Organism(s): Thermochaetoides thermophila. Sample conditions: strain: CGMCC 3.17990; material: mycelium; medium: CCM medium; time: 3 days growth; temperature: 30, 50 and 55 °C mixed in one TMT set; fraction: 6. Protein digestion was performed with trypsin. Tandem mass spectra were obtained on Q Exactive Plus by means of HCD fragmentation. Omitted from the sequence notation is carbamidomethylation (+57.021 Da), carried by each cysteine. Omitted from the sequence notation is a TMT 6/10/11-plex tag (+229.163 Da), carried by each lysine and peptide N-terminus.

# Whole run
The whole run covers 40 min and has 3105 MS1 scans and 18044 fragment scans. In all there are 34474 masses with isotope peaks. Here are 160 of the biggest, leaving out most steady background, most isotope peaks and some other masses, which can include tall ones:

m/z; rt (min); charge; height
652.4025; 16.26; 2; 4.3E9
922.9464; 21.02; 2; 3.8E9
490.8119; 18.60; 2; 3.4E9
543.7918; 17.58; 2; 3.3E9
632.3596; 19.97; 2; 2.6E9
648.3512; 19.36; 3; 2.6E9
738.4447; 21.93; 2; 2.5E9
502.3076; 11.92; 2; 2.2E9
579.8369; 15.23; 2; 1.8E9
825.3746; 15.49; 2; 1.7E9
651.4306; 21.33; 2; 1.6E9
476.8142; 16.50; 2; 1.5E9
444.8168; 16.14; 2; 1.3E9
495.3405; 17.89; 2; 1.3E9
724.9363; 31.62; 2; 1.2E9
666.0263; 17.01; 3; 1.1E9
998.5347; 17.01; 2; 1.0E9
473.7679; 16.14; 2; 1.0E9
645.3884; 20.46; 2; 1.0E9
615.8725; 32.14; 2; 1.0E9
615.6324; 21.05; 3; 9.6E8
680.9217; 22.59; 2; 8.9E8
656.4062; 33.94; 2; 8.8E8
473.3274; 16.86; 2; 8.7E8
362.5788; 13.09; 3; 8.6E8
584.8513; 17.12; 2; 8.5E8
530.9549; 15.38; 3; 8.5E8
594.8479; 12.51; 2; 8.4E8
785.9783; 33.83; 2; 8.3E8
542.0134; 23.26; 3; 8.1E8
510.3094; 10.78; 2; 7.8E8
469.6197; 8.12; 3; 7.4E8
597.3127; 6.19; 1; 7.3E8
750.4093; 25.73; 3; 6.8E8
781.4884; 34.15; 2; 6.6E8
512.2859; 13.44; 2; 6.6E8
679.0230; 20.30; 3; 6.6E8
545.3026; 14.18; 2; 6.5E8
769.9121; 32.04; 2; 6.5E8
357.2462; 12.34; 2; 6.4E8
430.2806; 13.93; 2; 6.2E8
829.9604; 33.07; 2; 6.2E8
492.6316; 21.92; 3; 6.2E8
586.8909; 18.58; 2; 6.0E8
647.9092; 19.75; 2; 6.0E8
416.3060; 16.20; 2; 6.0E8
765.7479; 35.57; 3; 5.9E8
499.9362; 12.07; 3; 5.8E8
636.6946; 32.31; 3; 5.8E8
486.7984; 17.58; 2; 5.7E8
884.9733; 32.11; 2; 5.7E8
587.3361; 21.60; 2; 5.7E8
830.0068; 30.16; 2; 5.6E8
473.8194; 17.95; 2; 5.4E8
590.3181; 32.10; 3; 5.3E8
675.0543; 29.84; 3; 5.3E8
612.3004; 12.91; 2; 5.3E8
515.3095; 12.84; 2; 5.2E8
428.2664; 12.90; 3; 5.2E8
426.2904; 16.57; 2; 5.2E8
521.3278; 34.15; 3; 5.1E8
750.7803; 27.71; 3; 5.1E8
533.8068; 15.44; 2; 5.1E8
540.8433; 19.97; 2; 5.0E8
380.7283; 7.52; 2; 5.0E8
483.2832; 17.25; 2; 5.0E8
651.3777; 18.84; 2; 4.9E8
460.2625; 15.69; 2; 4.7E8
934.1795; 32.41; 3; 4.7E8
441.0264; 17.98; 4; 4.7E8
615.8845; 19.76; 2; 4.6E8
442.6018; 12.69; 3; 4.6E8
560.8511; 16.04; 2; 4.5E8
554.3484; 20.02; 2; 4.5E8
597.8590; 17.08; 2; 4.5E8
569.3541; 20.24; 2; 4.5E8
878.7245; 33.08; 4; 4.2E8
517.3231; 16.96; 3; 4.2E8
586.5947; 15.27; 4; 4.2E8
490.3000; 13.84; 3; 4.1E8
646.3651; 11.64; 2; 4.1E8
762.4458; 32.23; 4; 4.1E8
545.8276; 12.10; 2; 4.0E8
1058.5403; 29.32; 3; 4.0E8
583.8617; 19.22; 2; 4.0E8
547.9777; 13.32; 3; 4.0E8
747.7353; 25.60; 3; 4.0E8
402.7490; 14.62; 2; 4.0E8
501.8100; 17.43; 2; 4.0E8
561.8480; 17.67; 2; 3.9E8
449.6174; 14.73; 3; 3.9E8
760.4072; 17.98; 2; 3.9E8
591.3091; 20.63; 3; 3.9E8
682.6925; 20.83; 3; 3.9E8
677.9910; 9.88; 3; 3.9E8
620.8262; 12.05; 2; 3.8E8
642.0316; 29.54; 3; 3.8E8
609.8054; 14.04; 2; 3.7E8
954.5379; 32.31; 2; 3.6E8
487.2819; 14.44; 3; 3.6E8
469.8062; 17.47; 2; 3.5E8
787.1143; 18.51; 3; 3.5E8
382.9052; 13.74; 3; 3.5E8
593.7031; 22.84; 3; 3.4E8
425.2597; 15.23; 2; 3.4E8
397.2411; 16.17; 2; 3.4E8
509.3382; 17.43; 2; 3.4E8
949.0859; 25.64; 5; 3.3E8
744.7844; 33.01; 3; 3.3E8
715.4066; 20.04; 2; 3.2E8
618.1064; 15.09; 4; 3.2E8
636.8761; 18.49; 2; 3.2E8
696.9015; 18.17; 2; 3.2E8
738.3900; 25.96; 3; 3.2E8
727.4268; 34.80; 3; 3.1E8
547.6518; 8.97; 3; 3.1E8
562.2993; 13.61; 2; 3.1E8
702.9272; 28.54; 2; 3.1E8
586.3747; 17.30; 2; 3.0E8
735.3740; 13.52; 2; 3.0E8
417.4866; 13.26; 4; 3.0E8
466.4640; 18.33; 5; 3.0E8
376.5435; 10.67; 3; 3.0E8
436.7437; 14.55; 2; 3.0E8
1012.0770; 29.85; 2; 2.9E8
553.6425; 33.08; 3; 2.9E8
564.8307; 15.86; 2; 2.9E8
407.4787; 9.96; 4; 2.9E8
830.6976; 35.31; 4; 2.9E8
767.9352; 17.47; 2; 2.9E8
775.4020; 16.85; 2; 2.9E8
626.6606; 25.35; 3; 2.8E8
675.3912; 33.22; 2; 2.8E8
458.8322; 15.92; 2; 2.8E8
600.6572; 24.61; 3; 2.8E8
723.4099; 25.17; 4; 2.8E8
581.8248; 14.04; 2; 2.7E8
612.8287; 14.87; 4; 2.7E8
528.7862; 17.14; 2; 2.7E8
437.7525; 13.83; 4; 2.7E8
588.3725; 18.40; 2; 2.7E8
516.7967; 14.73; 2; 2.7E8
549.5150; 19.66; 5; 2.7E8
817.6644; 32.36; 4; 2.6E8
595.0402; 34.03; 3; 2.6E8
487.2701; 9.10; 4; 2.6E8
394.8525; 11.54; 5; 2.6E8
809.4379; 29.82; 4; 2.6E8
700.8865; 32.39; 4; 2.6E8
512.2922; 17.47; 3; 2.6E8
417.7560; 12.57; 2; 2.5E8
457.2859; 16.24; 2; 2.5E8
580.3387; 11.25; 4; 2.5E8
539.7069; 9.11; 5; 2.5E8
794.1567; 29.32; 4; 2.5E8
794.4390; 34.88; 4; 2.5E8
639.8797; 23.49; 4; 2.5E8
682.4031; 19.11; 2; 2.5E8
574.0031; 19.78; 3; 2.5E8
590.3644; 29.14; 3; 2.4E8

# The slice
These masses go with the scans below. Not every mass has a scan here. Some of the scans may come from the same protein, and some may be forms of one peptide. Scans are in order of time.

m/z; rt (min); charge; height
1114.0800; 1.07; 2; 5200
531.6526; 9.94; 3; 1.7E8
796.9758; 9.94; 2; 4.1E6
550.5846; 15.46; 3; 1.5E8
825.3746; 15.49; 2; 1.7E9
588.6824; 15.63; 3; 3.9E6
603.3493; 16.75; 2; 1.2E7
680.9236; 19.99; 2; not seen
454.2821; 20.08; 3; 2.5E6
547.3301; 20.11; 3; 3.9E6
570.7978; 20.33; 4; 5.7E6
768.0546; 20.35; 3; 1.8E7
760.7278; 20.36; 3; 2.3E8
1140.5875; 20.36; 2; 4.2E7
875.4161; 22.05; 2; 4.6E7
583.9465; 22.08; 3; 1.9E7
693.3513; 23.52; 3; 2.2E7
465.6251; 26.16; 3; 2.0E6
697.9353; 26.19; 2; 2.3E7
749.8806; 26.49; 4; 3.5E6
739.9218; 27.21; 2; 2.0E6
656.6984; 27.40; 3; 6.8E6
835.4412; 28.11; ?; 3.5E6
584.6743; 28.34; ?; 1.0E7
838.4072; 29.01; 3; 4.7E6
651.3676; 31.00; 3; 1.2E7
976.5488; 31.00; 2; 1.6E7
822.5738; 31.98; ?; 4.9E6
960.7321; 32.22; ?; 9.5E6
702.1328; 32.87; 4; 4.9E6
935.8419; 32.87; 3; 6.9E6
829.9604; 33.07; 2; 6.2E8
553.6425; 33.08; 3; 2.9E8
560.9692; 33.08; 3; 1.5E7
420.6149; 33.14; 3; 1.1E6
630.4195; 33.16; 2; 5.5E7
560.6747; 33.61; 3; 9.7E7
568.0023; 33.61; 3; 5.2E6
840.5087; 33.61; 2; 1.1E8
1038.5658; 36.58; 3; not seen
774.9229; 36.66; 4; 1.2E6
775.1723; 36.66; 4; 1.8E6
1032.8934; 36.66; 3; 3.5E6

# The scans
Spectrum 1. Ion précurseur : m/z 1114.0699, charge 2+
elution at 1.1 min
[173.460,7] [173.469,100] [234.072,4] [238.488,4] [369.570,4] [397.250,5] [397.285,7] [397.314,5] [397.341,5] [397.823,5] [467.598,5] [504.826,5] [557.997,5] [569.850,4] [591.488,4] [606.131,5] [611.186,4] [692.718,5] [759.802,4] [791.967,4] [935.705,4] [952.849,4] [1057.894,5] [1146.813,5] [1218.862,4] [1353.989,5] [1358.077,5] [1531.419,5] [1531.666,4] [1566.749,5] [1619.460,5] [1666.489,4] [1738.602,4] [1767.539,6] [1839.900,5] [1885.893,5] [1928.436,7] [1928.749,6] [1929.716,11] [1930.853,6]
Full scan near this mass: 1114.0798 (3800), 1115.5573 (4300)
Matches: no confident match

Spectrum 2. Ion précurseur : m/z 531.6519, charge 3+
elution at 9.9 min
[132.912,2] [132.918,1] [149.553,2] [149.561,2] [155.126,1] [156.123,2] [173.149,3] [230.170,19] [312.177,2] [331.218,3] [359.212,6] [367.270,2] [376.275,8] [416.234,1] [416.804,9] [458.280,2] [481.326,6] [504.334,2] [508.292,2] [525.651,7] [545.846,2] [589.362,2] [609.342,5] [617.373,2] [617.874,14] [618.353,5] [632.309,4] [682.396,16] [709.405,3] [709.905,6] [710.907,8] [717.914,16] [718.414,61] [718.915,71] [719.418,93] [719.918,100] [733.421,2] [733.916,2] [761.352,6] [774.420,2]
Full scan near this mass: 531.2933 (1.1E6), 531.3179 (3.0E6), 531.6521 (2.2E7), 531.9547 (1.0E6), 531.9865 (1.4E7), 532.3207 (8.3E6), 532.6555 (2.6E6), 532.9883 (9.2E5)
Matches:
1. EGSEEVKK (confidence 0.90)
Ion assignments: 376.275 [y1+], 367.270 [y2++], 416.804 [y3++], 481.326 [y4++], 545.846 [y5++], 589.362 [y6++], 617.874 [y7++], 359.212 [b1+], 416.234 [b2+], 632.309 [b4+], 761.352 [b5+], 609.342 [b7++], 331.218 [a1+], 525.651 [p-H2O+++], 230.170 [tag ion]

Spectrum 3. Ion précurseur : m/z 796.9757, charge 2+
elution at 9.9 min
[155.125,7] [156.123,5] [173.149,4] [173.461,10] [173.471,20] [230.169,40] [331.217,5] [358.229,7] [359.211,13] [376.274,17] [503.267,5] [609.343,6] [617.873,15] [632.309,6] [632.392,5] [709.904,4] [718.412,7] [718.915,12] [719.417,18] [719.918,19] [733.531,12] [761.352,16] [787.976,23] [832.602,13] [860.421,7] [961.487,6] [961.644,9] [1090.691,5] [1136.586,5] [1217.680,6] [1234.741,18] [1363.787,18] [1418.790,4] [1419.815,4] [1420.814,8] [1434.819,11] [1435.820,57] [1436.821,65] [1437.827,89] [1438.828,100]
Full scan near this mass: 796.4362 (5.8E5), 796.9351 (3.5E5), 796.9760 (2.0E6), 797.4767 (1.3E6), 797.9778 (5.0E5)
The same neutral mass as scan 2, at another charge and at about the same time. Shared peaks include scan 2's b1+, b4+, b5+, b7++, y1+ and y7++.
Matches:
1. EGSEEVKK (confidence 0.99)
Ion assignments: 376.274 [y1+], 733.531 [y2+], 832.602 [y3+], 961.644 [y4+], 1090.691 [y5+], 1234.741 [y7+], 617.873 [y7++], 359.211 [b1+], 503.267 [b3+], 632.309 [b4+], 761.352 [b5+], 860.421 [b6+], 1217.680 [b7+], 609.343 [b7++], 331.217 [a1+], 787.976 [p-H2O++], 230.169 [tag ion]

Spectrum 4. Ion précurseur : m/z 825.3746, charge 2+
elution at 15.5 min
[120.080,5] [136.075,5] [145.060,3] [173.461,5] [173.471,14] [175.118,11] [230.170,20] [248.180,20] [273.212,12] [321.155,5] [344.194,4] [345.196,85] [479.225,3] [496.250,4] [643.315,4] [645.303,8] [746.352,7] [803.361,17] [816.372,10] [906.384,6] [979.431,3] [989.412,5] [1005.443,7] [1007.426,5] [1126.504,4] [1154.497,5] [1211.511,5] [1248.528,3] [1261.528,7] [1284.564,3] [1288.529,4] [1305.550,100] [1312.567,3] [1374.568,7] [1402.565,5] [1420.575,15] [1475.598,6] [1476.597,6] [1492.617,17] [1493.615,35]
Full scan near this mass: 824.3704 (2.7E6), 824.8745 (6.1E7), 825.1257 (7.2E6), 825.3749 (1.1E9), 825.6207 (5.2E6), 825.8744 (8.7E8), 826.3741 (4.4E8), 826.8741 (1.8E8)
Matches:
1. N[+0.9840]GGGETCTFGTYR (confidence 0.99)
Ion assignments: 175.118 [y1+], 496.250 [y4+], 643.315 [y5+], 1005.443 [y8+], 1248.528 [y11+], 1305.550 [y12+], 345.196 [b1+], 645.303 [b5+], 746.352 [b6+], 906.384 [b7+], 1007.426 [b8+], 1154.497 [b9+], 1211.511 [b10+], 1312.567 [b11+], 321.155 [y2-NH3+], 479.225 [y4-NH3+], 1288.529 [y12-NH3+], 989.412 [b8-H2O+], 979.431 [a8+], 1126.504 [a9+], 1284.564 [a11+], 816.372 [p-H2O++], 120.080 [Imm-F], 136.075 [Imm-Y], 230.170 [tag ion]

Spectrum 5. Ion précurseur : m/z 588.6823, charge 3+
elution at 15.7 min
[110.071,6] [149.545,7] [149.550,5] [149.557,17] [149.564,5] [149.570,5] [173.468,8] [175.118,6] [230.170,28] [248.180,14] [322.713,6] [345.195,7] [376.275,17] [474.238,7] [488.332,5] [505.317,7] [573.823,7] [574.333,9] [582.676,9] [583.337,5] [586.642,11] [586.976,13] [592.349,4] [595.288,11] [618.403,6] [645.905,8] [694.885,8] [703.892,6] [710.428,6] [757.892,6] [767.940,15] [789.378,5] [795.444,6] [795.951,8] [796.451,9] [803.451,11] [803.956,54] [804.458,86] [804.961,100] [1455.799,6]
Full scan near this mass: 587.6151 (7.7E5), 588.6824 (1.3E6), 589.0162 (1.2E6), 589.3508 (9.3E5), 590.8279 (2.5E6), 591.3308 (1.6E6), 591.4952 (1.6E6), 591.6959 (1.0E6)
Matches:
1. DESVEKLEK (confidence 0.99)
Ion assignments: 376.275 [y1+], 505.317 [y2+], 618.403 [y3+], 488.332 [y4++], 645.905 [y7++], 710.428 [y8++], 345.195 [b1+], 474.238 [b2+], 789.378 [b5+], 573.823 [b6++], 694.885 [b8++], 582.676 [p-H2O+++], 230.170 [tag ion]

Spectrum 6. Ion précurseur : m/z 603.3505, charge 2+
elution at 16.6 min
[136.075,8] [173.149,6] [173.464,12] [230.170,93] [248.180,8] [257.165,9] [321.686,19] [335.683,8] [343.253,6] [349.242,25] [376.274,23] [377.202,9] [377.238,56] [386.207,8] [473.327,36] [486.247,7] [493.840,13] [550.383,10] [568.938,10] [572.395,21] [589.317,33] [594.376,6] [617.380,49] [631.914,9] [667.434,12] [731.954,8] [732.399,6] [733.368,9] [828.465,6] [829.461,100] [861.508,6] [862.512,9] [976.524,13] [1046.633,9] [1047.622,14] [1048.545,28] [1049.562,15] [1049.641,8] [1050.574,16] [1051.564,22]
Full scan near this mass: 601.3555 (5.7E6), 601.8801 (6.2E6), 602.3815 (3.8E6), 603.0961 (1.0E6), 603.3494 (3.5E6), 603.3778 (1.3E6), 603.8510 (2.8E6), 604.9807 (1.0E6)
Matches:
1. FPDGSPK (confidence 0.99)
Ion assignments: 376.274 [y1+], 473.327 [y2+], 617.380 [y4+], 829.461 [y6+], 377.238 [b1+], 589.317 [b3+], 733.368 [b5+], 349.242 [a1+], 230.170 [tag ion]

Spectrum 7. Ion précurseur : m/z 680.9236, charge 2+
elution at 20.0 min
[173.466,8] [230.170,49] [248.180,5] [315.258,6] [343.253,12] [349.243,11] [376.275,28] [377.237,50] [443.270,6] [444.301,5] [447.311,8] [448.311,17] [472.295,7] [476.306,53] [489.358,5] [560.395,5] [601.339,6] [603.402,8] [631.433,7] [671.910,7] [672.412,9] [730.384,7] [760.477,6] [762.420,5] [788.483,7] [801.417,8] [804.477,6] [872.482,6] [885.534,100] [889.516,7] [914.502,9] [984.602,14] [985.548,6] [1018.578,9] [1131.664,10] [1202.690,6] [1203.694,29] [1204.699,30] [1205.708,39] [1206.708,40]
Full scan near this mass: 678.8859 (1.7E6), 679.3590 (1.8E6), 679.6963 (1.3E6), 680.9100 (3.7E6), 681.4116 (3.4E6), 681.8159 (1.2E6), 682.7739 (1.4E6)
Matches:
1. FVPGQNIK (confidence 0.90)
Ion assignments: 376.275 [y1+], 489.358 [y2+], 603.402 [y3+], 788.483 [y5+], 885.534 [y6+], 443.270 [y6++], 984.602 [y7+], 377.237 [b1+], 476.306 [b2+], 872.482 [b6+], 349.243 [a1+], 448.311 [a2+], 671.910 [p-H2O++], 672.412 [p-NH3++], 230.170 [tag ion]
Looks chimeric with: LEEEALAK/2 at m/z 680.91, with 447.311 [y2+], 472.295 [b2+], 560.395 [y3+], 601.339 [b3+], 631.433 [y4+], 730.384 [b4+], 760.477 [y5+], 801.417 [b5+], 889.516 [y6+], 914.502 [b6+]

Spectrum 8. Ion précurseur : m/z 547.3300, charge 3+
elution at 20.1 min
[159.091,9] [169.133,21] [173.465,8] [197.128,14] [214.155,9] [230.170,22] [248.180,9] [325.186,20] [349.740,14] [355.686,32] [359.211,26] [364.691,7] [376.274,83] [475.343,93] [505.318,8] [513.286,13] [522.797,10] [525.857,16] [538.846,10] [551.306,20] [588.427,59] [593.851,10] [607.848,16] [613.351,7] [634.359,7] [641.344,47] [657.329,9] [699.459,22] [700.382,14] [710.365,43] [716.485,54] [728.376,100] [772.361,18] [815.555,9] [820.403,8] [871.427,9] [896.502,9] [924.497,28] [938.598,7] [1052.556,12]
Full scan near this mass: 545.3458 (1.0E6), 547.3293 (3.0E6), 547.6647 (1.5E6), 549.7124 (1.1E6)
Matches:
1. EPGQSPVQLVK (confidence 0.99)
Ion assignments: 376.274 [y1+], 475.343 [y2+], 588.427 [y3+], 716.485 [y4+], 815.555 [y5+], 359.211 [b1+], 513.286 [b3+], 641.344 [b4+], 728.376 [b5+], 924.497 [b7+], 1052.556 [b8+], 699.459 [y4-NH3+], 710.365 [b5-H2O+], 613.351 [a4+], 700.382 [a5+], 896.502 [a7+], 169.133 [int PV-CO], 197.128 [int PV], 325.186 [int PVQ], 230.170 [tag ion]

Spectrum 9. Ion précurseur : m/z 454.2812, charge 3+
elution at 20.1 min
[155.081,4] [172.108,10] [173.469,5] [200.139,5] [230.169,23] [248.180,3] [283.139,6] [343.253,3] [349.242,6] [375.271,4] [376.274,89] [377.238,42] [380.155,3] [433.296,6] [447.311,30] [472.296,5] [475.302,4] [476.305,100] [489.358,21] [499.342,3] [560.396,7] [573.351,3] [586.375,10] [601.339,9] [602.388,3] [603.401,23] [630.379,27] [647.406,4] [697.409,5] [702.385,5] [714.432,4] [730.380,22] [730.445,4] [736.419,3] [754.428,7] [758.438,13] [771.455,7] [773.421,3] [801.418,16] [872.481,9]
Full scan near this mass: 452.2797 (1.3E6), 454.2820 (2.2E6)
The same neutral mass as scan 7, at another charge and at about the same time. The peaks in common include scan 7's b1+, b2+, b6+, y1+, y2+ and y3+.
Matches:
1. FVPGQNIK (confidence 0.99)
Ion assignments: 376.274 [y1+], 489.358 [y2+], 603.401 [y3+], 377.238 [b1+], 476.305 [b2+], 630.379 [b4+], 758.438 [b5+], 872.481 [b6+], 586.375 [y3-NH3+], 714.432 [y4-NH3+], 771.455 [y5-NH3+], 349.242 [a1+], 602.388 [a4+], 730.445 [a5+], 155.081 [int PG], 283.139 [int PGQ], 230.169 [tag ion]

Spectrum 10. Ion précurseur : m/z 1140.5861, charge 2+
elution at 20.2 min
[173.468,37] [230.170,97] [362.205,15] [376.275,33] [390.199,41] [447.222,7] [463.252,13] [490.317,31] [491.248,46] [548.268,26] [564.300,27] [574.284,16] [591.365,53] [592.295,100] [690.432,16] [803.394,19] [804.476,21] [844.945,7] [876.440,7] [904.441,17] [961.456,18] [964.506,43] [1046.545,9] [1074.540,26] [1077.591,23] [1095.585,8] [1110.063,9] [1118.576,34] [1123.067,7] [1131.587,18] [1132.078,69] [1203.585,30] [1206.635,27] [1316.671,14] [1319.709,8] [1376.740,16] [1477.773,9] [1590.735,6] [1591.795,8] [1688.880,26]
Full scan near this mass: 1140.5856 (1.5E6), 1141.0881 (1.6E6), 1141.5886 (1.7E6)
Matches:
1. CTTPNTGIEICNVTNK (confidence 0.99)
Ion assignments: 376.275 [y1+], 490.317 [y2+], 591.365 [y3+], 690.432 [y4+], 804.476 [y5+], 964.506 [y6+], 1077.591 [y7+], 1206.635 [y8+], 1319.709 [y9+], 1376.740 [y10+], 1477.773 [y11+], 1688.880 [y13+], 844.945 [y13++], 390.199 [b1+], 491.248 [b2+], 592.295 [b3+], 803.394 [b5+], 904.441 [b6+], 961.456 [b7+], 1074.540 [b8+], 1203.585 [b9+], 1316.671 [b10+], 1590.735 [b12+], 574.284 [b3-H2O+], 362.205 [a1+], 463.252 [a2+], 564.300 [a3+], 876.440 [a6+], 1046.545 [a8+], 1131.587 [p-H2O++], 1132.078 [p-NH3++], 230.170 [tag ion]

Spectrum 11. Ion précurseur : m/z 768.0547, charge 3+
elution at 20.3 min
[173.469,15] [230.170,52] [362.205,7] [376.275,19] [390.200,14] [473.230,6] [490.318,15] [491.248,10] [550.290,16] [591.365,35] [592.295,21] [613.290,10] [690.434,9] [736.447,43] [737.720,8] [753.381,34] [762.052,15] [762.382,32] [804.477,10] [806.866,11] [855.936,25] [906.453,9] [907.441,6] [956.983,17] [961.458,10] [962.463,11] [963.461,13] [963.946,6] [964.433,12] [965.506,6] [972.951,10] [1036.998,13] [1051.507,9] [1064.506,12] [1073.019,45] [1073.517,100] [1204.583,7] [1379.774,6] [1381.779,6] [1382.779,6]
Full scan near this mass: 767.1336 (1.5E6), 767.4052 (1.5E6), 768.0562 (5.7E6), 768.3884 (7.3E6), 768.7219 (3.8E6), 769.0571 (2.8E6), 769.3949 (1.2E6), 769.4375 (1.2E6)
Relative to scan 10, this peptide measures about 21.98 Da heavier. The peaks in common include scan 10's b2+, b3+, b7+, y1+, y2+, y3+, y4+ and y5+. Moved by the same mass, divided by the ion's charge: scan 10's y13++ to 855.936.
Matches:
1. CTTPNTGIEICNVTNK with a sodium ion in place of a proton (+21.982 Da); the site is not settled (confidence 0.90)
Ion assignments: 376.275 [y1+], 490.318 [y2+], 591.365 [y3+], 690.434 [y4+], 804.477 [y5+], 855.936 [y13++], 906.453 [y14++], 956.983 [y15++], 390.200 [b1+], 491.248 [b2+], 592.295 [b3+], 961.458 [b7+], 362.205 [a1+], 762.052 [p-H2O+++], 762.382 [p-NH3+++], 230.170 [tag ion], 962.463 [b7+ M+1], 963.461 [b7+ M+2]

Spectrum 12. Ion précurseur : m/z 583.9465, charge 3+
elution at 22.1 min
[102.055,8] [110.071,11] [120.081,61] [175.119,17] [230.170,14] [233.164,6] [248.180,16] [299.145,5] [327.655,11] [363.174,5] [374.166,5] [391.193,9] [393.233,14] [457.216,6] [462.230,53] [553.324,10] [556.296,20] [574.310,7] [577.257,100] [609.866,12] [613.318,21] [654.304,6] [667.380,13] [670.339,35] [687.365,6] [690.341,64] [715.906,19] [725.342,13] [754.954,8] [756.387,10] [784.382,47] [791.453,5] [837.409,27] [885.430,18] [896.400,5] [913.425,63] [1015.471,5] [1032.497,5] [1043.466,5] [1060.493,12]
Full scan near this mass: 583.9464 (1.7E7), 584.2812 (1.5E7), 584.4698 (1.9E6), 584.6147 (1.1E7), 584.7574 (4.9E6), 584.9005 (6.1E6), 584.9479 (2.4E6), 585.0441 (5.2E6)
Matches:
1. YYGGNEFIDASER (confidence 0.99)
Ion assignments: 175.119 [y1+], 391.193 [y3+], 462.230 [y4+], 577.257 [y5+], 690.341 [y6+], 837.409 [y7+], 393.233 [b1+], 556.296 [b2+], 613.318 [b3+], 670.339 [b4+], 784.382 [b5+], 913.425 [b6+], 1060.493 [b7+], 374.166 [y3-NH3+], 896.400 [b6-NH3+], 1043.466 [b7-NH3+], 756.387 [a5+], 885.430 [a6+], 1032.497 [a7+], 102.055 [Imm-E], 120.081 [Imm-F], 230.170 [tag ion]

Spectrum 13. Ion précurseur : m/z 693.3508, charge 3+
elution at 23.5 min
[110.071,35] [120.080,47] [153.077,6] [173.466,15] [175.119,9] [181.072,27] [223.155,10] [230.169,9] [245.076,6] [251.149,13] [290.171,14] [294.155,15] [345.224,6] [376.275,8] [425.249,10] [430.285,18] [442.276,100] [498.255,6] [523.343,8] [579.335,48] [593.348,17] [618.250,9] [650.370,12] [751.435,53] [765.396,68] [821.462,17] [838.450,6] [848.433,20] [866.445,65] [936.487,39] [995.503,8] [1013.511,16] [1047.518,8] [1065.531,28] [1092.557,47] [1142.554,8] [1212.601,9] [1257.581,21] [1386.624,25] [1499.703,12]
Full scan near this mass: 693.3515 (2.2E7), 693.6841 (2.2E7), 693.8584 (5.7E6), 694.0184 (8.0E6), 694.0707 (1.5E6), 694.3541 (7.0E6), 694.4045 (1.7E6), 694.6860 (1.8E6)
Matches:
1. SIYGDTFEDEIHPGLR (confidence 0.99)
Ion assignments: 175.119 [y1+], 345.224 [y3+], 442.276 [y4+], 579.335 [y5+], 290.171 [y5++], 821.462 [y7+], 936.487 [y8+], 1065.531 [y9+], 1212.601 [y10+], 430.285 [b2+], 593.348 [b3+], 650.370 [b4+], 765.396 [b5+], 866.445 [b6+], 1013.511 [b7+], 1142.554 [b8+], 1257.581 [b9+], 1386.624 [b10+], 1499.703 [b11+], 425.249 [y4-NH3+], 1047.518 [y9-H2O+], 848.433 [b6-H2O+], 995.503 [b7-H2O+], 838.450 [a6+], 223.155 [int IH-CO], 245.076 [int ED], 251.149 [int IH], 110.071 [Imm-H], 120.080 [Imm-F], 230.169 [tag ion]

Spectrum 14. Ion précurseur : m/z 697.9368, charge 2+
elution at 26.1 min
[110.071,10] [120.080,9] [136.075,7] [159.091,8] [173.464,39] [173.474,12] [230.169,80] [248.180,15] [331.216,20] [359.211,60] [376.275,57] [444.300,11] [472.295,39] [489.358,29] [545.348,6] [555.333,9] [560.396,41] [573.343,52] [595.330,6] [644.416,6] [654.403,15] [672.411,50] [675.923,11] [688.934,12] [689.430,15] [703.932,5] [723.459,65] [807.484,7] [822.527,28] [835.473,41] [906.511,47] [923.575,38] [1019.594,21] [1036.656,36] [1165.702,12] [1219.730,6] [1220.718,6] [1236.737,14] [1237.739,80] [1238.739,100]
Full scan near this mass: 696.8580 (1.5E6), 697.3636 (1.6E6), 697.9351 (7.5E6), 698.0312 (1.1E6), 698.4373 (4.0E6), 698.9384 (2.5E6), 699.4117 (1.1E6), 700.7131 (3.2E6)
Matches:
1. ELTVYALK (confidence 0.99)
Ion assignments: 376.275 [y1+], 489.358 [y2+], 560.396 [y3+], 723.459 [y4+], 822.527 [y5+], 923.575 [y6+], 1036.656 [y7+], 359.211 [b1+], 472.295 [b2+], 573.343 [b3+], 672.411 [b4+], 835.473 [b5+], 906.511 [b6+], 1019.594 [b7+], 555.333 [b3-H2O+], 654.403 [b4-H2O+], 331.216 [a1+], 444.300 [a2+], 545.348 [a3+], 644.416 [a4+], 807.484 [a5+], 688.934 [p-H2O++], 136.075 [Imm-Y], 230.169 [tag ion], 689.430 [p-H2O++ M+1]

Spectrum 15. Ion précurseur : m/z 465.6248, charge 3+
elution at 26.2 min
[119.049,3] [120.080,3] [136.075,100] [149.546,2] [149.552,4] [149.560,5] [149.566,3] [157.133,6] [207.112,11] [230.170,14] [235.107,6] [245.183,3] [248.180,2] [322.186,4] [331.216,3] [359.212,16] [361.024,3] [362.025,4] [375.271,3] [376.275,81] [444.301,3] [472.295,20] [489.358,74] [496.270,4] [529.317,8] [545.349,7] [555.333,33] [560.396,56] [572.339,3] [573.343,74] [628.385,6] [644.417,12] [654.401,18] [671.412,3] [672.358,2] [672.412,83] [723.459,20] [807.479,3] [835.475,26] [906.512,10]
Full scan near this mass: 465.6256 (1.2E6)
Same neutral mass as scan 14, at another charge and at about the same time. Recurring here: scan 14's b3+, b4+, b5+, b6+, y1+, y2+, y3+ and y4+.
Matches:
1. ELTVYALK (confidence 0.99)
Ion assignments: 376.275 [y1+], 489.358 [y2+], 245.183 [y2++], 560.396 [y3+], 723.459 [y4+], 359.212 [b1+], 472.295 [b2+], 573.343 [b3+], 672.412 [b4+], 835.475 [b5+], 906.512 [b6+], 555.333 [b3-H2O+], 654.401 [b4-H2O+], 331.216 [a1+], 444.301 [a2+], 545.349 [a3+], 644.417 [a4+], 807.479 [a5+], 207.112 [int YA-CO], 235.107 [int YA], 136.075 [Imm-Y], 230.170 [tag ion]

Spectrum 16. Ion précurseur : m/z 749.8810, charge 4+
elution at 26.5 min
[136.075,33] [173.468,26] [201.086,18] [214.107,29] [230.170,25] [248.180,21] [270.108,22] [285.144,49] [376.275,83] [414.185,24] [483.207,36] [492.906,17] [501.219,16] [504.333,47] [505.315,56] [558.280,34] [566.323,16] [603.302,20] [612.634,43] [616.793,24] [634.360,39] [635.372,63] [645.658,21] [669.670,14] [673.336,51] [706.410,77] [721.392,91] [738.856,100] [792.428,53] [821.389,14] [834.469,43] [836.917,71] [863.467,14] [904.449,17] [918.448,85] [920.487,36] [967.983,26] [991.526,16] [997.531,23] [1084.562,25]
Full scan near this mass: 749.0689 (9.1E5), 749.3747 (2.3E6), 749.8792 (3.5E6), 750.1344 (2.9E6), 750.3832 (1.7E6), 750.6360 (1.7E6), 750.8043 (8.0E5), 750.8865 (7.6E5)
Matches:
1. QAHPWMDHLMPVYVAAGAASEEK (confidence 0.99)
Ion assignments: 376.275 [y1+], 505.315 [y2+], 634.360 [y3+], 721.392 [y4+], 792.428 [y5+], 863.467 [y6+], 920.487 [y7+], 991.526 [y8+], 566.323 [b3+], 616.793 [b8++], 673.336 [b9++], 738.856 [b10++], 492.906 [b10+++], 836.917 [b12++], 558.280 [b12+++], 918.448 [b13++], 612.634 [b13+++], 967.983 [b14++], 645.658 [b14+++], 136.075 [Imm-Y], 230.170 [tag ion]

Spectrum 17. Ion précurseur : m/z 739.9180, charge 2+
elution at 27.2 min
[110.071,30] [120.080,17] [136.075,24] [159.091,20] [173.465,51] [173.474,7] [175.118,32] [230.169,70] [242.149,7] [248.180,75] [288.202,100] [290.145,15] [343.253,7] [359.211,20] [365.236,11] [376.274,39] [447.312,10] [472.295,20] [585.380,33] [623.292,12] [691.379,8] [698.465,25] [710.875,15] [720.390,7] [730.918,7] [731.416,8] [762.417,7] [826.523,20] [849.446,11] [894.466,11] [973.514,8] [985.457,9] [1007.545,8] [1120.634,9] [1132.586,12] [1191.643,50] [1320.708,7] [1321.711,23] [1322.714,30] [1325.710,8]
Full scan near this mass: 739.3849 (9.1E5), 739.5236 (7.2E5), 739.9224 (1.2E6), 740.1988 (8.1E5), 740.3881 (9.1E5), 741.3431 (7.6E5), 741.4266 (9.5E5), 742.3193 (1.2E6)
Matches:
1. ELLIQYSDIR (confidence 0.90)
Ion assignments: 175.118 [y1+], 288.202 [y2+], 894.466 [y7+], 1007.545 [y8+], 1120.634 [y9+], 359.211 [b1+], 472.295 [b2+], 585.380 [b3+], 698.465 [b4+], 826.523 [b5+], 1191.643 [b8+], 730.918 [p-H2O++], 731.416 [p-NH3++], 242.149 [int IQ], 136.075 [Imm-Y], 230.169 [tag ion]

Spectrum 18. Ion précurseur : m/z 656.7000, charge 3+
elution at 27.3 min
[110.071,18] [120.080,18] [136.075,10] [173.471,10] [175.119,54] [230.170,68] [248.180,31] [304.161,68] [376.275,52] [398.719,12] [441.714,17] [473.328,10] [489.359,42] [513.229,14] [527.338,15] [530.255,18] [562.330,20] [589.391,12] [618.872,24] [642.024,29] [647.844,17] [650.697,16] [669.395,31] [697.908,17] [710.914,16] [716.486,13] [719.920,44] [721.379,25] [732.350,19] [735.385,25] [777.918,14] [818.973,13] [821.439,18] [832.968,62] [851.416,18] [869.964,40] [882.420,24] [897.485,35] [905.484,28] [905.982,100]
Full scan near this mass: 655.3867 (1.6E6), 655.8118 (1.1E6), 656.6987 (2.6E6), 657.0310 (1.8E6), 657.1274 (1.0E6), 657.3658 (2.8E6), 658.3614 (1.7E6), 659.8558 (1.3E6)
Matches:
1. LYDNM[+15.9949]LEQNLIK (confidence 0.90)
Ion assignments: 376.275 [y1+], 489.359 [y2+], 716.486 [y4+], 735.385 [b4+], 882.420 [b5+], 650.697 [p-H2O+++], 136.075 [Imm-Y], 230.170 [tag ion]

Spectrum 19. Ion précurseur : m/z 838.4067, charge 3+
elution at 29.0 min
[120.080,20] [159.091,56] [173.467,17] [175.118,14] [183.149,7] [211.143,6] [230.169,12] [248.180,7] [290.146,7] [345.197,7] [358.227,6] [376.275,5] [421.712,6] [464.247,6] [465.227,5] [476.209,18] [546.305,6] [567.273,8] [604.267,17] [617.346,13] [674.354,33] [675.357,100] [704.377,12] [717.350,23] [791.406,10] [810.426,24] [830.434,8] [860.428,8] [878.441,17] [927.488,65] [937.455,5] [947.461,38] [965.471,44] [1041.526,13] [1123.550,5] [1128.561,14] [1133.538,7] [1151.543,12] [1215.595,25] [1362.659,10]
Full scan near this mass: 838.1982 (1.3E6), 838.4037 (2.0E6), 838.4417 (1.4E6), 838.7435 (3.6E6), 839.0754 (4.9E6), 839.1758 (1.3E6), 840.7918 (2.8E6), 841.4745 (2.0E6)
Matches:
1. QTSASSSSWFSSNPLLQGEDR (confidence 0.99)
Ion assignments: 175.118 [y1+], 290.146 [y2+], 476.209 [y4+], 604.267 [y5+], 717.350 [y6+], 830.434 [y7+], 927.488 [y8+], 464.247 [y8++], 1041.526 [y9+], 1128.561 [y10+], 1215.595 [y11+], 1362.659 [y12+], 358.227 [b1+], 546.305 [b3+], 617.346 [b4+], 704.377 [b5+], 791.406 [b6+], 878.441 [b7+], 965.471 [b8+], 1151.543 [b9+], 860.428 [b7-H2O+], 947.461 [b8-H2O+], 1133.538 [b9-H2O+], 1123.550 [a9+], 183.149 [int PL-CO], 211.143 [int PL], 120.080 [Imm-F], 159.091 [Imm-W], 230.169 [tag ion]

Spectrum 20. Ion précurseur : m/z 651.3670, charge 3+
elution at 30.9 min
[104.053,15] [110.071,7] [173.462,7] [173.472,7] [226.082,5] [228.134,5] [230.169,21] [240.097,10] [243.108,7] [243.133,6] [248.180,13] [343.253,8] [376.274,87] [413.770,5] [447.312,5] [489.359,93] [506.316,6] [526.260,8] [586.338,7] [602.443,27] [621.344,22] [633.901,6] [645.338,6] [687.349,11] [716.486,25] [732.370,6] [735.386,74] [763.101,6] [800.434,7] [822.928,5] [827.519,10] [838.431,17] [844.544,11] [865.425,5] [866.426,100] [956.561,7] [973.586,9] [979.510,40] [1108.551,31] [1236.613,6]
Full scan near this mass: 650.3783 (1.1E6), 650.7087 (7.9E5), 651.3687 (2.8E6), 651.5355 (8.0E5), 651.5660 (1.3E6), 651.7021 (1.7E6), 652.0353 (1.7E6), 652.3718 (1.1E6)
Against scan 18, the neutral mass is about 16.00 Da lighter. The peaks in common include that scan's b4+, y1+, y2+ and y4+. Moved by the same mass: scan 18's b5+ to 866.426.
Matches:
1. LYDNMLEQNLIK (confidence 0.99)
Ion assignments: 376.274 [y1+], 489.359 [y2+], 602.443 [y3+], 716.486 [y4+], 844.544 [y5+], 973.586 [y6+], 343.253 [b1+], 506.316 [b2+], 621.344 [b3+], 735.386 [b4+], 866.426 [b5+], 979.510 [b6+], 1108.551 [b7+], 1236.613 [b8+], 827.519 [y5-NH3+], 956.561 [y6-NH3+], 838.431 [a5+], 228.134 [int NL], 243.108 [int QN], 243.133 [int LE], 104.053 [Imm-M], 230.169 [tag ion]

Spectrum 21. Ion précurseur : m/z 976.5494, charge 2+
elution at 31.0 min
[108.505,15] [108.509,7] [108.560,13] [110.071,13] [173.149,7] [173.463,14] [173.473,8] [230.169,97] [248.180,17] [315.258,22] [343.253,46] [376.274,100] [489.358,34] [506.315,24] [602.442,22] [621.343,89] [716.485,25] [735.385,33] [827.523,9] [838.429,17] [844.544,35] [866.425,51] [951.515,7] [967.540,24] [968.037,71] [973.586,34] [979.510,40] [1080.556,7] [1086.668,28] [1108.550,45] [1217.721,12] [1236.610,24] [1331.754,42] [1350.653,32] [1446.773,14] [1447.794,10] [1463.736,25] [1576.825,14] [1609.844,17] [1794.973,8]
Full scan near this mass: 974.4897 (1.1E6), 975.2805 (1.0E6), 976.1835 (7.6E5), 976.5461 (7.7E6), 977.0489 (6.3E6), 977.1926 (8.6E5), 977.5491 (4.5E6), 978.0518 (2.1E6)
The same neutral mass as scan 20, at another charge and at about the same time. The peaks in common include that scan's b7+, b8+, y1+, y2+, y3+, y4+, y5+ and y6+.
Matches:
1. LYDNMLEQNLIK (confidence 0.99)
Ion assignments: 376.274 [y1+], 489.358 [y2+], 602.442 [y3+], 716.485 [y4+], 844.544 [y5+], 973.586 [y6+], 1086.668 [y7+], 1331.754 [y9+], 1446.773 [y10+], 1609.844 [y11+], 343.253 [b1+], 506.315 [b2+], 621.343 [b3+], 735.385 [b4+], 866.425 [b5+], 979.510 [b6+], 1108.550 [b7+], 1236.610 [b8+], 1350.653 [b9+], 1463.736 [b10+], 1576.825 [b11+], 827.523 [y5-NH3+], 315.258 [a1+], 838.429 [a5+], 951.515 [a6+], 1080.556 [a7+], 967.540 [p-H2O++], 968.037 [p-NH3++], 230.169 [tag ion]

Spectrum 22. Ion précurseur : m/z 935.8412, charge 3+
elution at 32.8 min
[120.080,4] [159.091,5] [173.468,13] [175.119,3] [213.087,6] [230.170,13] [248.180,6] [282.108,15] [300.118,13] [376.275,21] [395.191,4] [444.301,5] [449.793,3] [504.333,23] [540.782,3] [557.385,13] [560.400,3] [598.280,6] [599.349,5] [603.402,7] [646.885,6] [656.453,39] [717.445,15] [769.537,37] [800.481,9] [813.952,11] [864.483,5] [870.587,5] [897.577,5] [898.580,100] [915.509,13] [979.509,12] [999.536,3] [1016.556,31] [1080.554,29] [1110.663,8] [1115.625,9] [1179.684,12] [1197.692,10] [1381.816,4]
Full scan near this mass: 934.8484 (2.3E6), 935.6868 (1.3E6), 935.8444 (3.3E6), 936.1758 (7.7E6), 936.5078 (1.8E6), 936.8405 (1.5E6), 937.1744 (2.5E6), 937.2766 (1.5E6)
Matches:
1. TILVIEPDSLANMVTN[+0.9840]M[+15.9949]NVQK (confidence 0.99)
Ion assignments: 376.275 [y1+], 504.333 [y2+], 603.402 [y3+], 717.445 [y4+], 864.483 [y5+], 979.509 [y6+], 1080.554 [y7+], 540.782 [y7++], 444.301 [b2+], 557.385 [b3+], 656.453 [b4+], 769.537 [b5+], 898.580 [b6+], 1110.663 [b8+], 1197.692 [b9+], 1381.816 [b11+], 800.481 [y5-CH4SO+], 915.509 [y6-CH4SO+], 1016.556 [y7-CH4SO+], 1115.625 [y8-CH4SO+], 1179.684 [b9-H2O+], 870.587 [a6+], 213.087 [int PD], 282.108 [int PDS-H2O], 300.118 [int PDS], 598.280 [int PDSLAN], 230.170 [tag ion]

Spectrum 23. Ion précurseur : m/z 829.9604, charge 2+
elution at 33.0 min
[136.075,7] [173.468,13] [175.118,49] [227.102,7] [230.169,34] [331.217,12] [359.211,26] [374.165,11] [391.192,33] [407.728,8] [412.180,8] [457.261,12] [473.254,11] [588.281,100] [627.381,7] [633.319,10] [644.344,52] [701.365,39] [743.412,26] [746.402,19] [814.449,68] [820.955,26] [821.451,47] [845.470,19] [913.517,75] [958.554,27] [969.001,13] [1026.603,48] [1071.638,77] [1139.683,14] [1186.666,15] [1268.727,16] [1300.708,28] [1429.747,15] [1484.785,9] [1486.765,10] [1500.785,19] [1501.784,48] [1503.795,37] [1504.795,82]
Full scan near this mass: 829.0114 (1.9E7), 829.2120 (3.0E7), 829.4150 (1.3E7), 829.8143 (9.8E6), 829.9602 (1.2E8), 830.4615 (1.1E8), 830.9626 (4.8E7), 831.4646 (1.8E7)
Matches:
1. ENDILVLLESER (confidence 0.99)
Ion assignments: 175.118 [y1+], 391.192 [y3+], 633.319 [y5+], 746.402 [y6+], 845.470 [y7+], 958.554 [y8+], 1071.638 [y9+], 1186.666 [y10+], 1300.708 [y11+], 359.211 [b1+], 473.254 [b2+], 588.281 [b3+], 701.365 [b4+], 814.449 [b5+], 913.517 [b6+], 1026.603 [b7+], 1139.683 [b8+], 1268.727 [b9+], 374.165 [y3-NH3+], 331.217 [a1+], 820.955 [p-H2O++], 821.451 [p-NH3++], 230.169 [tag ion]

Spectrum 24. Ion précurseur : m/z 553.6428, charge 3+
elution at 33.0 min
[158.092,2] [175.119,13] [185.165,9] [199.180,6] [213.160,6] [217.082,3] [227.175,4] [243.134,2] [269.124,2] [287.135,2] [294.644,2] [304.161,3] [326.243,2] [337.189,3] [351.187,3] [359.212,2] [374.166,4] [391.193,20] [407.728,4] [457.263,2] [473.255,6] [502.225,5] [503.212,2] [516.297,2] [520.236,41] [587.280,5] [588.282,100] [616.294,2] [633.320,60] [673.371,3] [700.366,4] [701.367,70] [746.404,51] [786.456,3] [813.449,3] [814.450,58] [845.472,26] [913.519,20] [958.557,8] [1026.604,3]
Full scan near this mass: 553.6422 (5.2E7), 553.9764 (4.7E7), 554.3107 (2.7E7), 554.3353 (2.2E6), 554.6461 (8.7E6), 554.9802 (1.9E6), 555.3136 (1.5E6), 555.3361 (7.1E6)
The same neutral mass as scan 23, in a different charge state and at about the same time. The peaks in common include that scan's b6+, b7+, y1+, y3+, y5+, y6+, y7+ and y8+.
Matches:
1. ENDILVLLESER (confidence 0.99)
Ion assignments: 175.119 [y1+], 304.161 [y2+], 391.193 [y3+], 520.236 [y4+], 633.320 [y5+], 746.404 [y6+], 845.472 [y7+], 958.557 [y8+], 359.212 [b1+], 473.255 [b2+], 588.282 [b3+], 701.367 [b4+], 814.450 [b5+], 913.519 [b6+], 1026.604 [b7+], 158.092 [y1-NH3+], 287.135 [y2-NH3+], 374.166 [y3-NH3+], 502.225 [y4-H2O+], 503.212 [y4-NH3+], 616.294 [y5-NH3+], 673.371 [a4+], 786.456 [a5+], 185.165 [int LV-CO], 199.180 [int IL-CO], 213.160 [int LV], 217.082 [int ES], 227.175 [int IL], 243.134 [int LE], 326.243 [int ILV]

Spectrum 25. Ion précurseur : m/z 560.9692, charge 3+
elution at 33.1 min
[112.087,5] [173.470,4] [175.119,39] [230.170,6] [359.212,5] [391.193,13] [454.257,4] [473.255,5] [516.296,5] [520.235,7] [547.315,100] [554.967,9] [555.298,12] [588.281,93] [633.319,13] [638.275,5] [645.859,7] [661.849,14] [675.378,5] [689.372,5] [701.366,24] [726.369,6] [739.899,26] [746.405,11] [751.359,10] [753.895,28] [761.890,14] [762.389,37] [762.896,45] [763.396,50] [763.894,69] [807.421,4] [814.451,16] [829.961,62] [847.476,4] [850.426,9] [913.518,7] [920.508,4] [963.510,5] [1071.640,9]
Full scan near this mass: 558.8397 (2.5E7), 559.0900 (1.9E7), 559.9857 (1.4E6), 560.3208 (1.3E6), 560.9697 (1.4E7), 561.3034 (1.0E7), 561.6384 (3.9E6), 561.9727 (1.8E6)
Matches: unidentified

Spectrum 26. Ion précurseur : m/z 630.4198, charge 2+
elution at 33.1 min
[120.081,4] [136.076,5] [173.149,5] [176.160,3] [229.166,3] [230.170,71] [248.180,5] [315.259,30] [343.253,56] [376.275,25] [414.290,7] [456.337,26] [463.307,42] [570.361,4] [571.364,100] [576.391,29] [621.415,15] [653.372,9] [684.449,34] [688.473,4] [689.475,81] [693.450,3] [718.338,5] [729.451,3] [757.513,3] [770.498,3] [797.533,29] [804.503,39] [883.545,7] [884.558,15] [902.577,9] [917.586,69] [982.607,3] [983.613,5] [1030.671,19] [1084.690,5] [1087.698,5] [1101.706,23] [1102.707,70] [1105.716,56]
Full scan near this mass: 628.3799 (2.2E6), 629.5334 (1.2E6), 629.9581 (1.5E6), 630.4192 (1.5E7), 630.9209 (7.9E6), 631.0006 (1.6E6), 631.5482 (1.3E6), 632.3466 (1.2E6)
Matches:
1. ILDLLSK (confidence 0.99)
Ion assignments: 376.275 [y1+], 463.307 [y2+], 576.391 [y3+], 689.475 [y4+], 804.503 [y5+], 917.586 [y6+], 343.253 [b1+], 456.337 [b2+], 571.364 [b3+], 684.449 [b4+], 797.533 [b5+], 884.558 [b6+], 315.259 [a1+], 621.415 [p-H2O++], 230.170 [tag ion]

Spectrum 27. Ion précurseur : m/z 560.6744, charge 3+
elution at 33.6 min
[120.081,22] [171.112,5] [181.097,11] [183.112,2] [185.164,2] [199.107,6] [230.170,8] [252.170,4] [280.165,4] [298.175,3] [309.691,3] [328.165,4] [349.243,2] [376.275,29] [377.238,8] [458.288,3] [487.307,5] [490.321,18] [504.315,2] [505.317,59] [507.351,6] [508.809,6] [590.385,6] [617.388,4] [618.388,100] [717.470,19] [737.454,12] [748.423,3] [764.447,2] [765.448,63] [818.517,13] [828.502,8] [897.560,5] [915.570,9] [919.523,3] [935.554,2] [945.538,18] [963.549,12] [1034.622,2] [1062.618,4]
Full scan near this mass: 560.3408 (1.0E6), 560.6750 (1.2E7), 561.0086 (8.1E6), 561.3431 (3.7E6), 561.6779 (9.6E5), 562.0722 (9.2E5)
Matches:
1. FLQFPTVLEK (confidence 0.99)
Ion assignments: 376.275 [y1+], 505.317 [y2+], 717.470 [y4+], 818.517 [y5+], 915.570 [y6+], 458.288 [y6++], 377.238 [b1+], 490.321 [b2+], 765.448 [b4+], 963.549 [b6+], 1062.618 [b7+], 487.307 [y2-H2O+], 897.560 [y6-H2O+], 748.423 [b4-NH3+], 945.538 [b6-H2O+], 349.243 [a1+], 590.385 [a3+], 737.454 [a4+], 935.554 [a6+], 1034.622 [a7+], 171.112 [int PT-CO], 181.097 [int PT-H2O], 199.107 [int PT], 280.165 [int PTV-H2O], 298.175 [int PTV], 120.081 [Imm-F], 230.170 [tag ion]

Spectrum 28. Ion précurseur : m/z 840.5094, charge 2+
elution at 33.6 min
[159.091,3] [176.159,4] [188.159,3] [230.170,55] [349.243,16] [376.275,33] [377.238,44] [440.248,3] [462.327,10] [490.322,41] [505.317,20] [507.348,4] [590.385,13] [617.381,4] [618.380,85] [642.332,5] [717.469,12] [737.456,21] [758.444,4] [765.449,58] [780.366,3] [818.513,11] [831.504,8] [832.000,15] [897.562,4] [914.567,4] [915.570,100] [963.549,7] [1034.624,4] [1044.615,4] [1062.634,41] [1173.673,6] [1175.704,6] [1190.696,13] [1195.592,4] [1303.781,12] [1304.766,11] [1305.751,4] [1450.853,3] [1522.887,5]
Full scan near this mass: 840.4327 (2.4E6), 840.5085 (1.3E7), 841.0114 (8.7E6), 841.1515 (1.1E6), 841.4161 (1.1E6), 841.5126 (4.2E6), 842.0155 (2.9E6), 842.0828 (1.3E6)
Same neutral mass as scan 27, at another charge and at about the same time. The peaks in common include that scan's b2+, b4+, b6+, y1+, y2+, y4+, y5+ and y6+.
Matches:
1. FLQFPTVLEK (confidence 0.99)
Ion assignments: 376.275 [y1+], 505.317 [y2+], 717.469 [y4+], 818.513 [y5+], 915.570 [y6+], 1190.696 [y8+], 1303.781 [y9+], 377.238 [b1+], 490.322 [b2+], 618.380 [b3+], 765.449 [b4+], 963.549 [b6+], 1175.704 [b8+], 897.562 [y6-H2O+], 1173.673 [y8-NH3+], 1044.615 [b7-H2O+], 349.243 [a1+], 462.327 [a2+], 590.385 [a3+], 737.456 [a4+], 831.504 [p-H2O++], 832.000 [p-NH3++], 230.170 [tag ion]

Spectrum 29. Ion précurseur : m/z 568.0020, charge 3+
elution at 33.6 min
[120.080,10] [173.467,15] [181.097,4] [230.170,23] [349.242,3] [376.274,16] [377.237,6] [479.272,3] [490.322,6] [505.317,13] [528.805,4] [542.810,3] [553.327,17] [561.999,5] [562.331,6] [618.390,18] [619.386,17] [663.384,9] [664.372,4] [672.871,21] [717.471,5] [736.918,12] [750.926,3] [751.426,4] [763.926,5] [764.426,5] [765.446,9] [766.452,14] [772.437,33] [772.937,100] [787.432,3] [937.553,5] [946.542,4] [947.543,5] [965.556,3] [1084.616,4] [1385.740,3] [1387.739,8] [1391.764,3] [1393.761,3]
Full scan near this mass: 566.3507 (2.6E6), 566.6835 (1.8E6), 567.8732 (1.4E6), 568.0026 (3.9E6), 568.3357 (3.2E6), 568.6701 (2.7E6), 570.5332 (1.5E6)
Matches: unknown

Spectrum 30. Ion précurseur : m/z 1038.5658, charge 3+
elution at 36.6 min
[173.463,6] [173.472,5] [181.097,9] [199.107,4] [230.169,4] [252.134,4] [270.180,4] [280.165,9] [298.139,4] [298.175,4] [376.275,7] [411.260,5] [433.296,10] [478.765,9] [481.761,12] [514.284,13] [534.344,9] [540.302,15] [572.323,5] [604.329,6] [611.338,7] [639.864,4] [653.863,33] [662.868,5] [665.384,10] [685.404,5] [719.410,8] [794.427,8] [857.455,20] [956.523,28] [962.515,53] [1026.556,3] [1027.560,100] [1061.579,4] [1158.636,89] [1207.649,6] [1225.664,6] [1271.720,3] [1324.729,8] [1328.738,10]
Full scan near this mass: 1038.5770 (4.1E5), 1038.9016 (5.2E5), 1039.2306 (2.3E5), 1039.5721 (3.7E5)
Matches:
1. EGGVLGDVAPTVLEAM[+15.9949]GLPVPAEMTGK via the M+1 peak (confidence 0.90)
Ion assignments: 376.275 [y1+], 433.296 [y2+], 534.344 [y3+], 665.384 [y4+], 794.427 [y5+], 962.515 [y7+], 481.761 [y7++], 1061.579 [y8+], 1158.636 [y9+], 1271.720 [y10+], 1328.738 [y11+], 572.323 [b4+], 685.404 [b5+], 857.455 [b7+], 956.523 [b8+], 1027.560 [b9+], 1225.664 [b11+], 1324.729 [b12+], 1207.649 [b11-H2O+], 181.097 [int PT-H2O], 199.107 [int PT], 270.180 [int GVL], 280.165 [int PTV-H2O], 298.139 [int PAE], 298.175 [int PTV], 411.260 [int PTVL], 540.302 [int PTVLE], 611.338 [int PTVLEA], 230.169 [tag ion]

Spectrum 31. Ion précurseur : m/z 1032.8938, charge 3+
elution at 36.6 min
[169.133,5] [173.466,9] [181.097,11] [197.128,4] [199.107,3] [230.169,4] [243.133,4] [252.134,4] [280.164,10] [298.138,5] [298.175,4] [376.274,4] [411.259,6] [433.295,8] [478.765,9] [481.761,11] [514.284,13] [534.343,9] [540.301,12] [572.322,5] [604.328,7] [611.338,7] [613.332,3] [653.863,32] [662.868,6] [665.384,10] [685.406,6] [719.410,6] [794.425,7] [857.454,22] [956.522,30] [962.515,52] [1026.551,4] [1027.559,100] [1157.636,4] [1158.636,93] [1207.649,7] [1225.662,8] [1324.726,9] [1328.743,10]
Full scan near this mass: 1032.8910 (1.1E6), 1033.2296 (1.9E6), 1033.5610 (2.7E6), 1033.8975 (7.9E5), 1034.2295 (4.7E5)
Matches:
1. EGGVLGDVAPTVLEAMGLPVPAEMTGK (confidence 0.99)
Ion assignments: 376.274 [y1+], 433.295 [y2+], 534.343 [y3+], 665.384 [y4+], 794.425 [y5+], 962.515 [y7+], 481.761 [y7++], 1158.636 [y9+], 1328.743 [y11+], 572.322 [b4+], 685.406 [b5+], 857.454 [b7+], 956.522 [b8+], 1027.559 [b9+], 1225.662 [b11+], 1324.726 [b12+], 1026.551 [y18-H2O++], 1207.649 [b11-H2O+], 169.133 [int PV-CO], 181.097 [int PT-H2O], 197.128 [int PV], 199.107 [int PT], 243.133 [int LE], 280.164 [int PTV-H2O], 298.138 [int PAE], 298.175 [int PTV], 411.259 [int PTVL], 540.301 [int PTVLE], 611.338 [int PTVLEA], 230.169 [tag ion]

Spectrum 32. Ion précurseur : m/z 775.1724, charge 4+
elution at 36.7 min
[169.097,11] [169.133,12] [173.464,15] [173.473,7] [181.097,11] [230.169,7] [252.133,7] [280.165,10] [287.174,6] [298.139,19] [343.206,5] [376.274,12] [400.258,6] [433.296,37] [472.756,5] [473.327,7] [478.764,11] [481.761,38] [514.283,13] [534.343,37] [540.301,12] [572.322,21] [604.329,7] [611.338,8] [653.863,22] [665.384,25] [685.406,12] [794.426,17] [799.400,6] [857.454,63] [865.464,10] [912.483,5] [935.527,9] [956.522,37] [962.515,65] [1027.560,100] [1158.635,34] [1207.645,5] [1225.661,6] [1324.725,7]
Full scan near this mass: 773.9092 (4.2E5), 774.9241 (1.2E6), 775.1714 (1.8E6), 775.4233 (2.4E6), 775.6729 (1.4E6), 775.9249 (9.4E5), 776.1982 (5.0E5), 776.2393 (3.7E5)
Matches:
1. EGGVLGDVAPTVLEAMGLPVPAEMTGK via the M+1 peak (confidence 0.99)
Ion assignments: 376.274 [y1+], 433.296 [y2+], 534.343 [y3+], 665.384 [y4+], 794.426 [y5+], 865.464 [y6+], 962.515 [y7+], 481.761 [y7++], 1158.635 [y9+], 572.322 [b4+], 685.406 [b5+], 857.454 [b7+], 956.522 [b8+], 1027.560 [b9+], 1225.661 [b11+], 1324.725 [b12+], 472.756 [y7-H2O++], 1207.645 [b11-H2O+], 169.097 [int AP], 298.139 [int PAE], 540.301 [int PTVLE], 611.338 [int PTVLEA], 230.169 [tag ion]

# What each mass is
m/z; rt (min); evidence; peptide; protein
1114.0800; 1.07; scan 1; not assigned; -
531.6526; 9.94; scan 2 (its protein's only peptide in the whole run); EGSEEVKK; GrpE protein homolog (G0S257) (rests on one peptide)
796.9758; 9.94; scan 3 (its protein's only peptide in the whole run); EGSEEVKK; GrpE protein homolog (G0S257) (rests on one peptide)
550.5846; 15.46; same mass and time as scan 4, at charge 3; N[+0.9840]GGGETCTFGTYR; C3H1-type domain-containing protein (G0S2U2)
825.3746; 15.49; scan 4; N[+0.9840]GGGETCTFGTYR; C3H1-type domain-containing protein (G0S2U2)
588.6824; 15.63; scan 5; DESVEKLEK; KOW domain-containing protein (G0S1H9)
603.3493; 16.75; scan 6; FPDGSPK; 2,3-bisphosphoglycerate-independent phosphoglycerate mutase (G0S293)
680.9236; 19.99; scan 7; FVPGQNIK; KOW domain-containing protein (G0S1H9)
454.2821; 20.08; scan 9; FVPGQNIK; KOW domain-containing protein (G0S1H9)
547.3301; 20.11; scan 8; EPGQSPVQLVK; KOW domain-containing protein (G0S1H9)
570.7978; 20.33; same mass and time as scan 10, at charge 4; CTTPNTGIEICNVTNK; C3H1-type domain-containing protein (G0S2U2)
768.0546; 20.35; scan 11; CTTPNTGIEICNVTNK, carrying a sodium ion in place of a proton (+21.982 Da) at an undetermined site; C3H1-type domain-containing protein (G0S2U2)
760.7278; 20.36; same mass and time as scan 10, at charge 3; CTTPNTGIEICNVTNK; C3H1-type domain-containing protein (G0S2U2)
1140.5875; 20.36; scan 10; CTTPNTGIEICNVTNK; C3H1-type domain-containing protein (G0S2U2)
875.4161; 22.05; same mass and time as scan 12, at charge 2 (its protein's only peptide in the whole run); YYGGNEFIDASER; Serine hydroxymethyltransferase (G0S9T2) (rests on one peptide)
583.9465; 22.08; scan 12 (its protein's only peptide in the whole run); YYGGNEFIDASER; Serine hydroxymethyltransferase (G0S9T2) (rests on one peptide)
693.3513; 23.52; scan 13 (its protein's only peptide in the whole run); SIYGDTFEDEIHPGLR; Peptidyl-prolyl cis-trans isomerase (G0S1V3) (rests on one peptide)
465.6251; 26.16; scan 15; ELTVYALK; Glucanase (G0SD43)
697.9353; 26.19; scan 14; ELTVYALK; Glucanase (G0SD43)
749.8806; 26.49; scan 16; QAHPWMDHLMPVYVAAGAASEEK; Putative ferrous iron binding protein (G0S153)
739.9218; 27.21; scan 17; ELLIQYSDIR; Glucanase (G0SD43)
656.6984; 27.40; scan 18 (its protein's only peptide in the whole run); LYDNM[+15.9949]LEQNLIK; PCI domain-containing protein (G0RY95) (rests on one peptide)
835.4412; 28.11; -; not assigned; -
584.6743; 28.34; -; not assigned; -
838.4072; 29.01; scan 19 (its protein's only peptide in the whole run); QTSASSSSWFSSNPLLQGEDR; Protein YIP (G0S8H8) (rests on one peptide)
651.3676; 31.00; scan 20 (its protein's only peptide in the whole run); LYDNMLEQNLIK; PCI domain-containing protein (G0RY95) (rests on one peptide)
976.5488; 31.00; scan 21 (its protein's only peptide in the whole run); LYDNMLEQNLIK; PCI domain-containing protein (G0RY95) (rests on one peptide)
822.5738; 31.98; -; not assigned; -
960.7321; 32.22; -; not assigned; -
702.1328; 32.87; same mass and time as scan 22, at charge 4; TILVIEPDSLANMVTN[+0.9840]M[+15.9949]NVQK; Glucanase (G0SD43)
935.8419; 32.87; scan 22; TILVIEPDSLANMVTN[+0.9840]M[+15.9949]NVQK; Glucanase (G0SD43)
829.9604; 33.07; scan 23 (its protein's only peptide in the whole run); ENDILVLLESER; 40S ribosomal protein S28-like protein (G0S9M9) (rests on one peptide)
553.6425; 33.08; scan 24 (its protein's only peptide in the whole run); ENDILVLLESER; 40S ribosomal protein S28-like protein (G0S9M9) (rests on one peptide)
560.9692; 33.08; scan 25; not assigned; -
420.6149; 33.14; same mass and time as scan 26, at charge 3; ILDLLSK; Putative ferrous iron binding protein (G0S153)
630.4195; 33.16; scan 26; ILDLLSK; Putative ferrous iron binding protein (G0S153)
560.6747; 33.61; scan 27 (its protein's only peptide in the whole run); FLQFPTVLEK; Arsenite translocating ATPase-like protein (G0SFE0) (rests on one peptide)
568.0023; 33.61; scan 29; not assigned; -
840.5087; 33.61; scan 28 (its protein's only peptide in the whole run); FLQFPTVLEK; Arsenite translocating ATPase-like protein (G0SFE0) (rests on one peptide)
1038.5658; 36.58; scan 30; EGGVLGDVAPTVLEAM[+15.9949]GLPVPAEMTGK via the M+1 peak; 2,3-bisphosphoglycerate-independent phosphoglycerate mutase (G0S293)
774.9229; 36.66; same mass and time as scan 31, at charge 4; EGGVLGDVAPTVLEAMGLPVPAEMTGK; 2,3-bisphosphoglycerate-independent phosphoglycerate mutase (G0S293)
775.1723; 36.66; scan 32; EGGVLGDVAPTVLEAMGLPVPAEMTGK via the M+1 peak; 2,3-bisphosphoglycerate-independent phosphoglycerate mutase (G0S293)
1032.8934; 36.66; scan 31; EGGVLGDVAPTVLEAMGLPVPAEMTGK; 2,3-bisphosphoglycerate-independent phosphoglycerate mutase (G0S293)

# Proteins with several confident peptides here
- Scans 4, 10 and 11: 2 peptides of C3H1-type domain-containing protein (CTHT_0018490, G0S2U2, Chaetomium thermophilum). These scans cover residues 31-59 of its 162 residues.
- Scans 5, 7, 8 and 9: 3 peptides of KOW domain-containing protein (CTHT_0013660, G0S1H9, Chaetomium thermophilum). These scans cover residues 164-174, 223-230 and 380-388 of its 413 residues.
- Scans 6, 30, 31 and 32: 2 peptides of 2,3-bisphosphoglycerate-independent phosphoglycerate mutase (CTHT_0016420, G0S293, Chaetomium thermophilum). These scans cover residues 457-463 and 487-513 of its 519 residues.
- Scans 14, 15, 17 and 22: 3 peptides of Glucanase (CTHT_0050750, G0SD43, Chaetomium thermophilum). These scans cover residues 235-265 and 275-282 of its 476 residues.
- Scans 16 and 26: 2 peptides of Putative ferrous iron binding protein (CTHT_0012380, G0S153, Chaetomium thermophilum). These scans cover residues 172-178 and 303-325 of its 349 residues.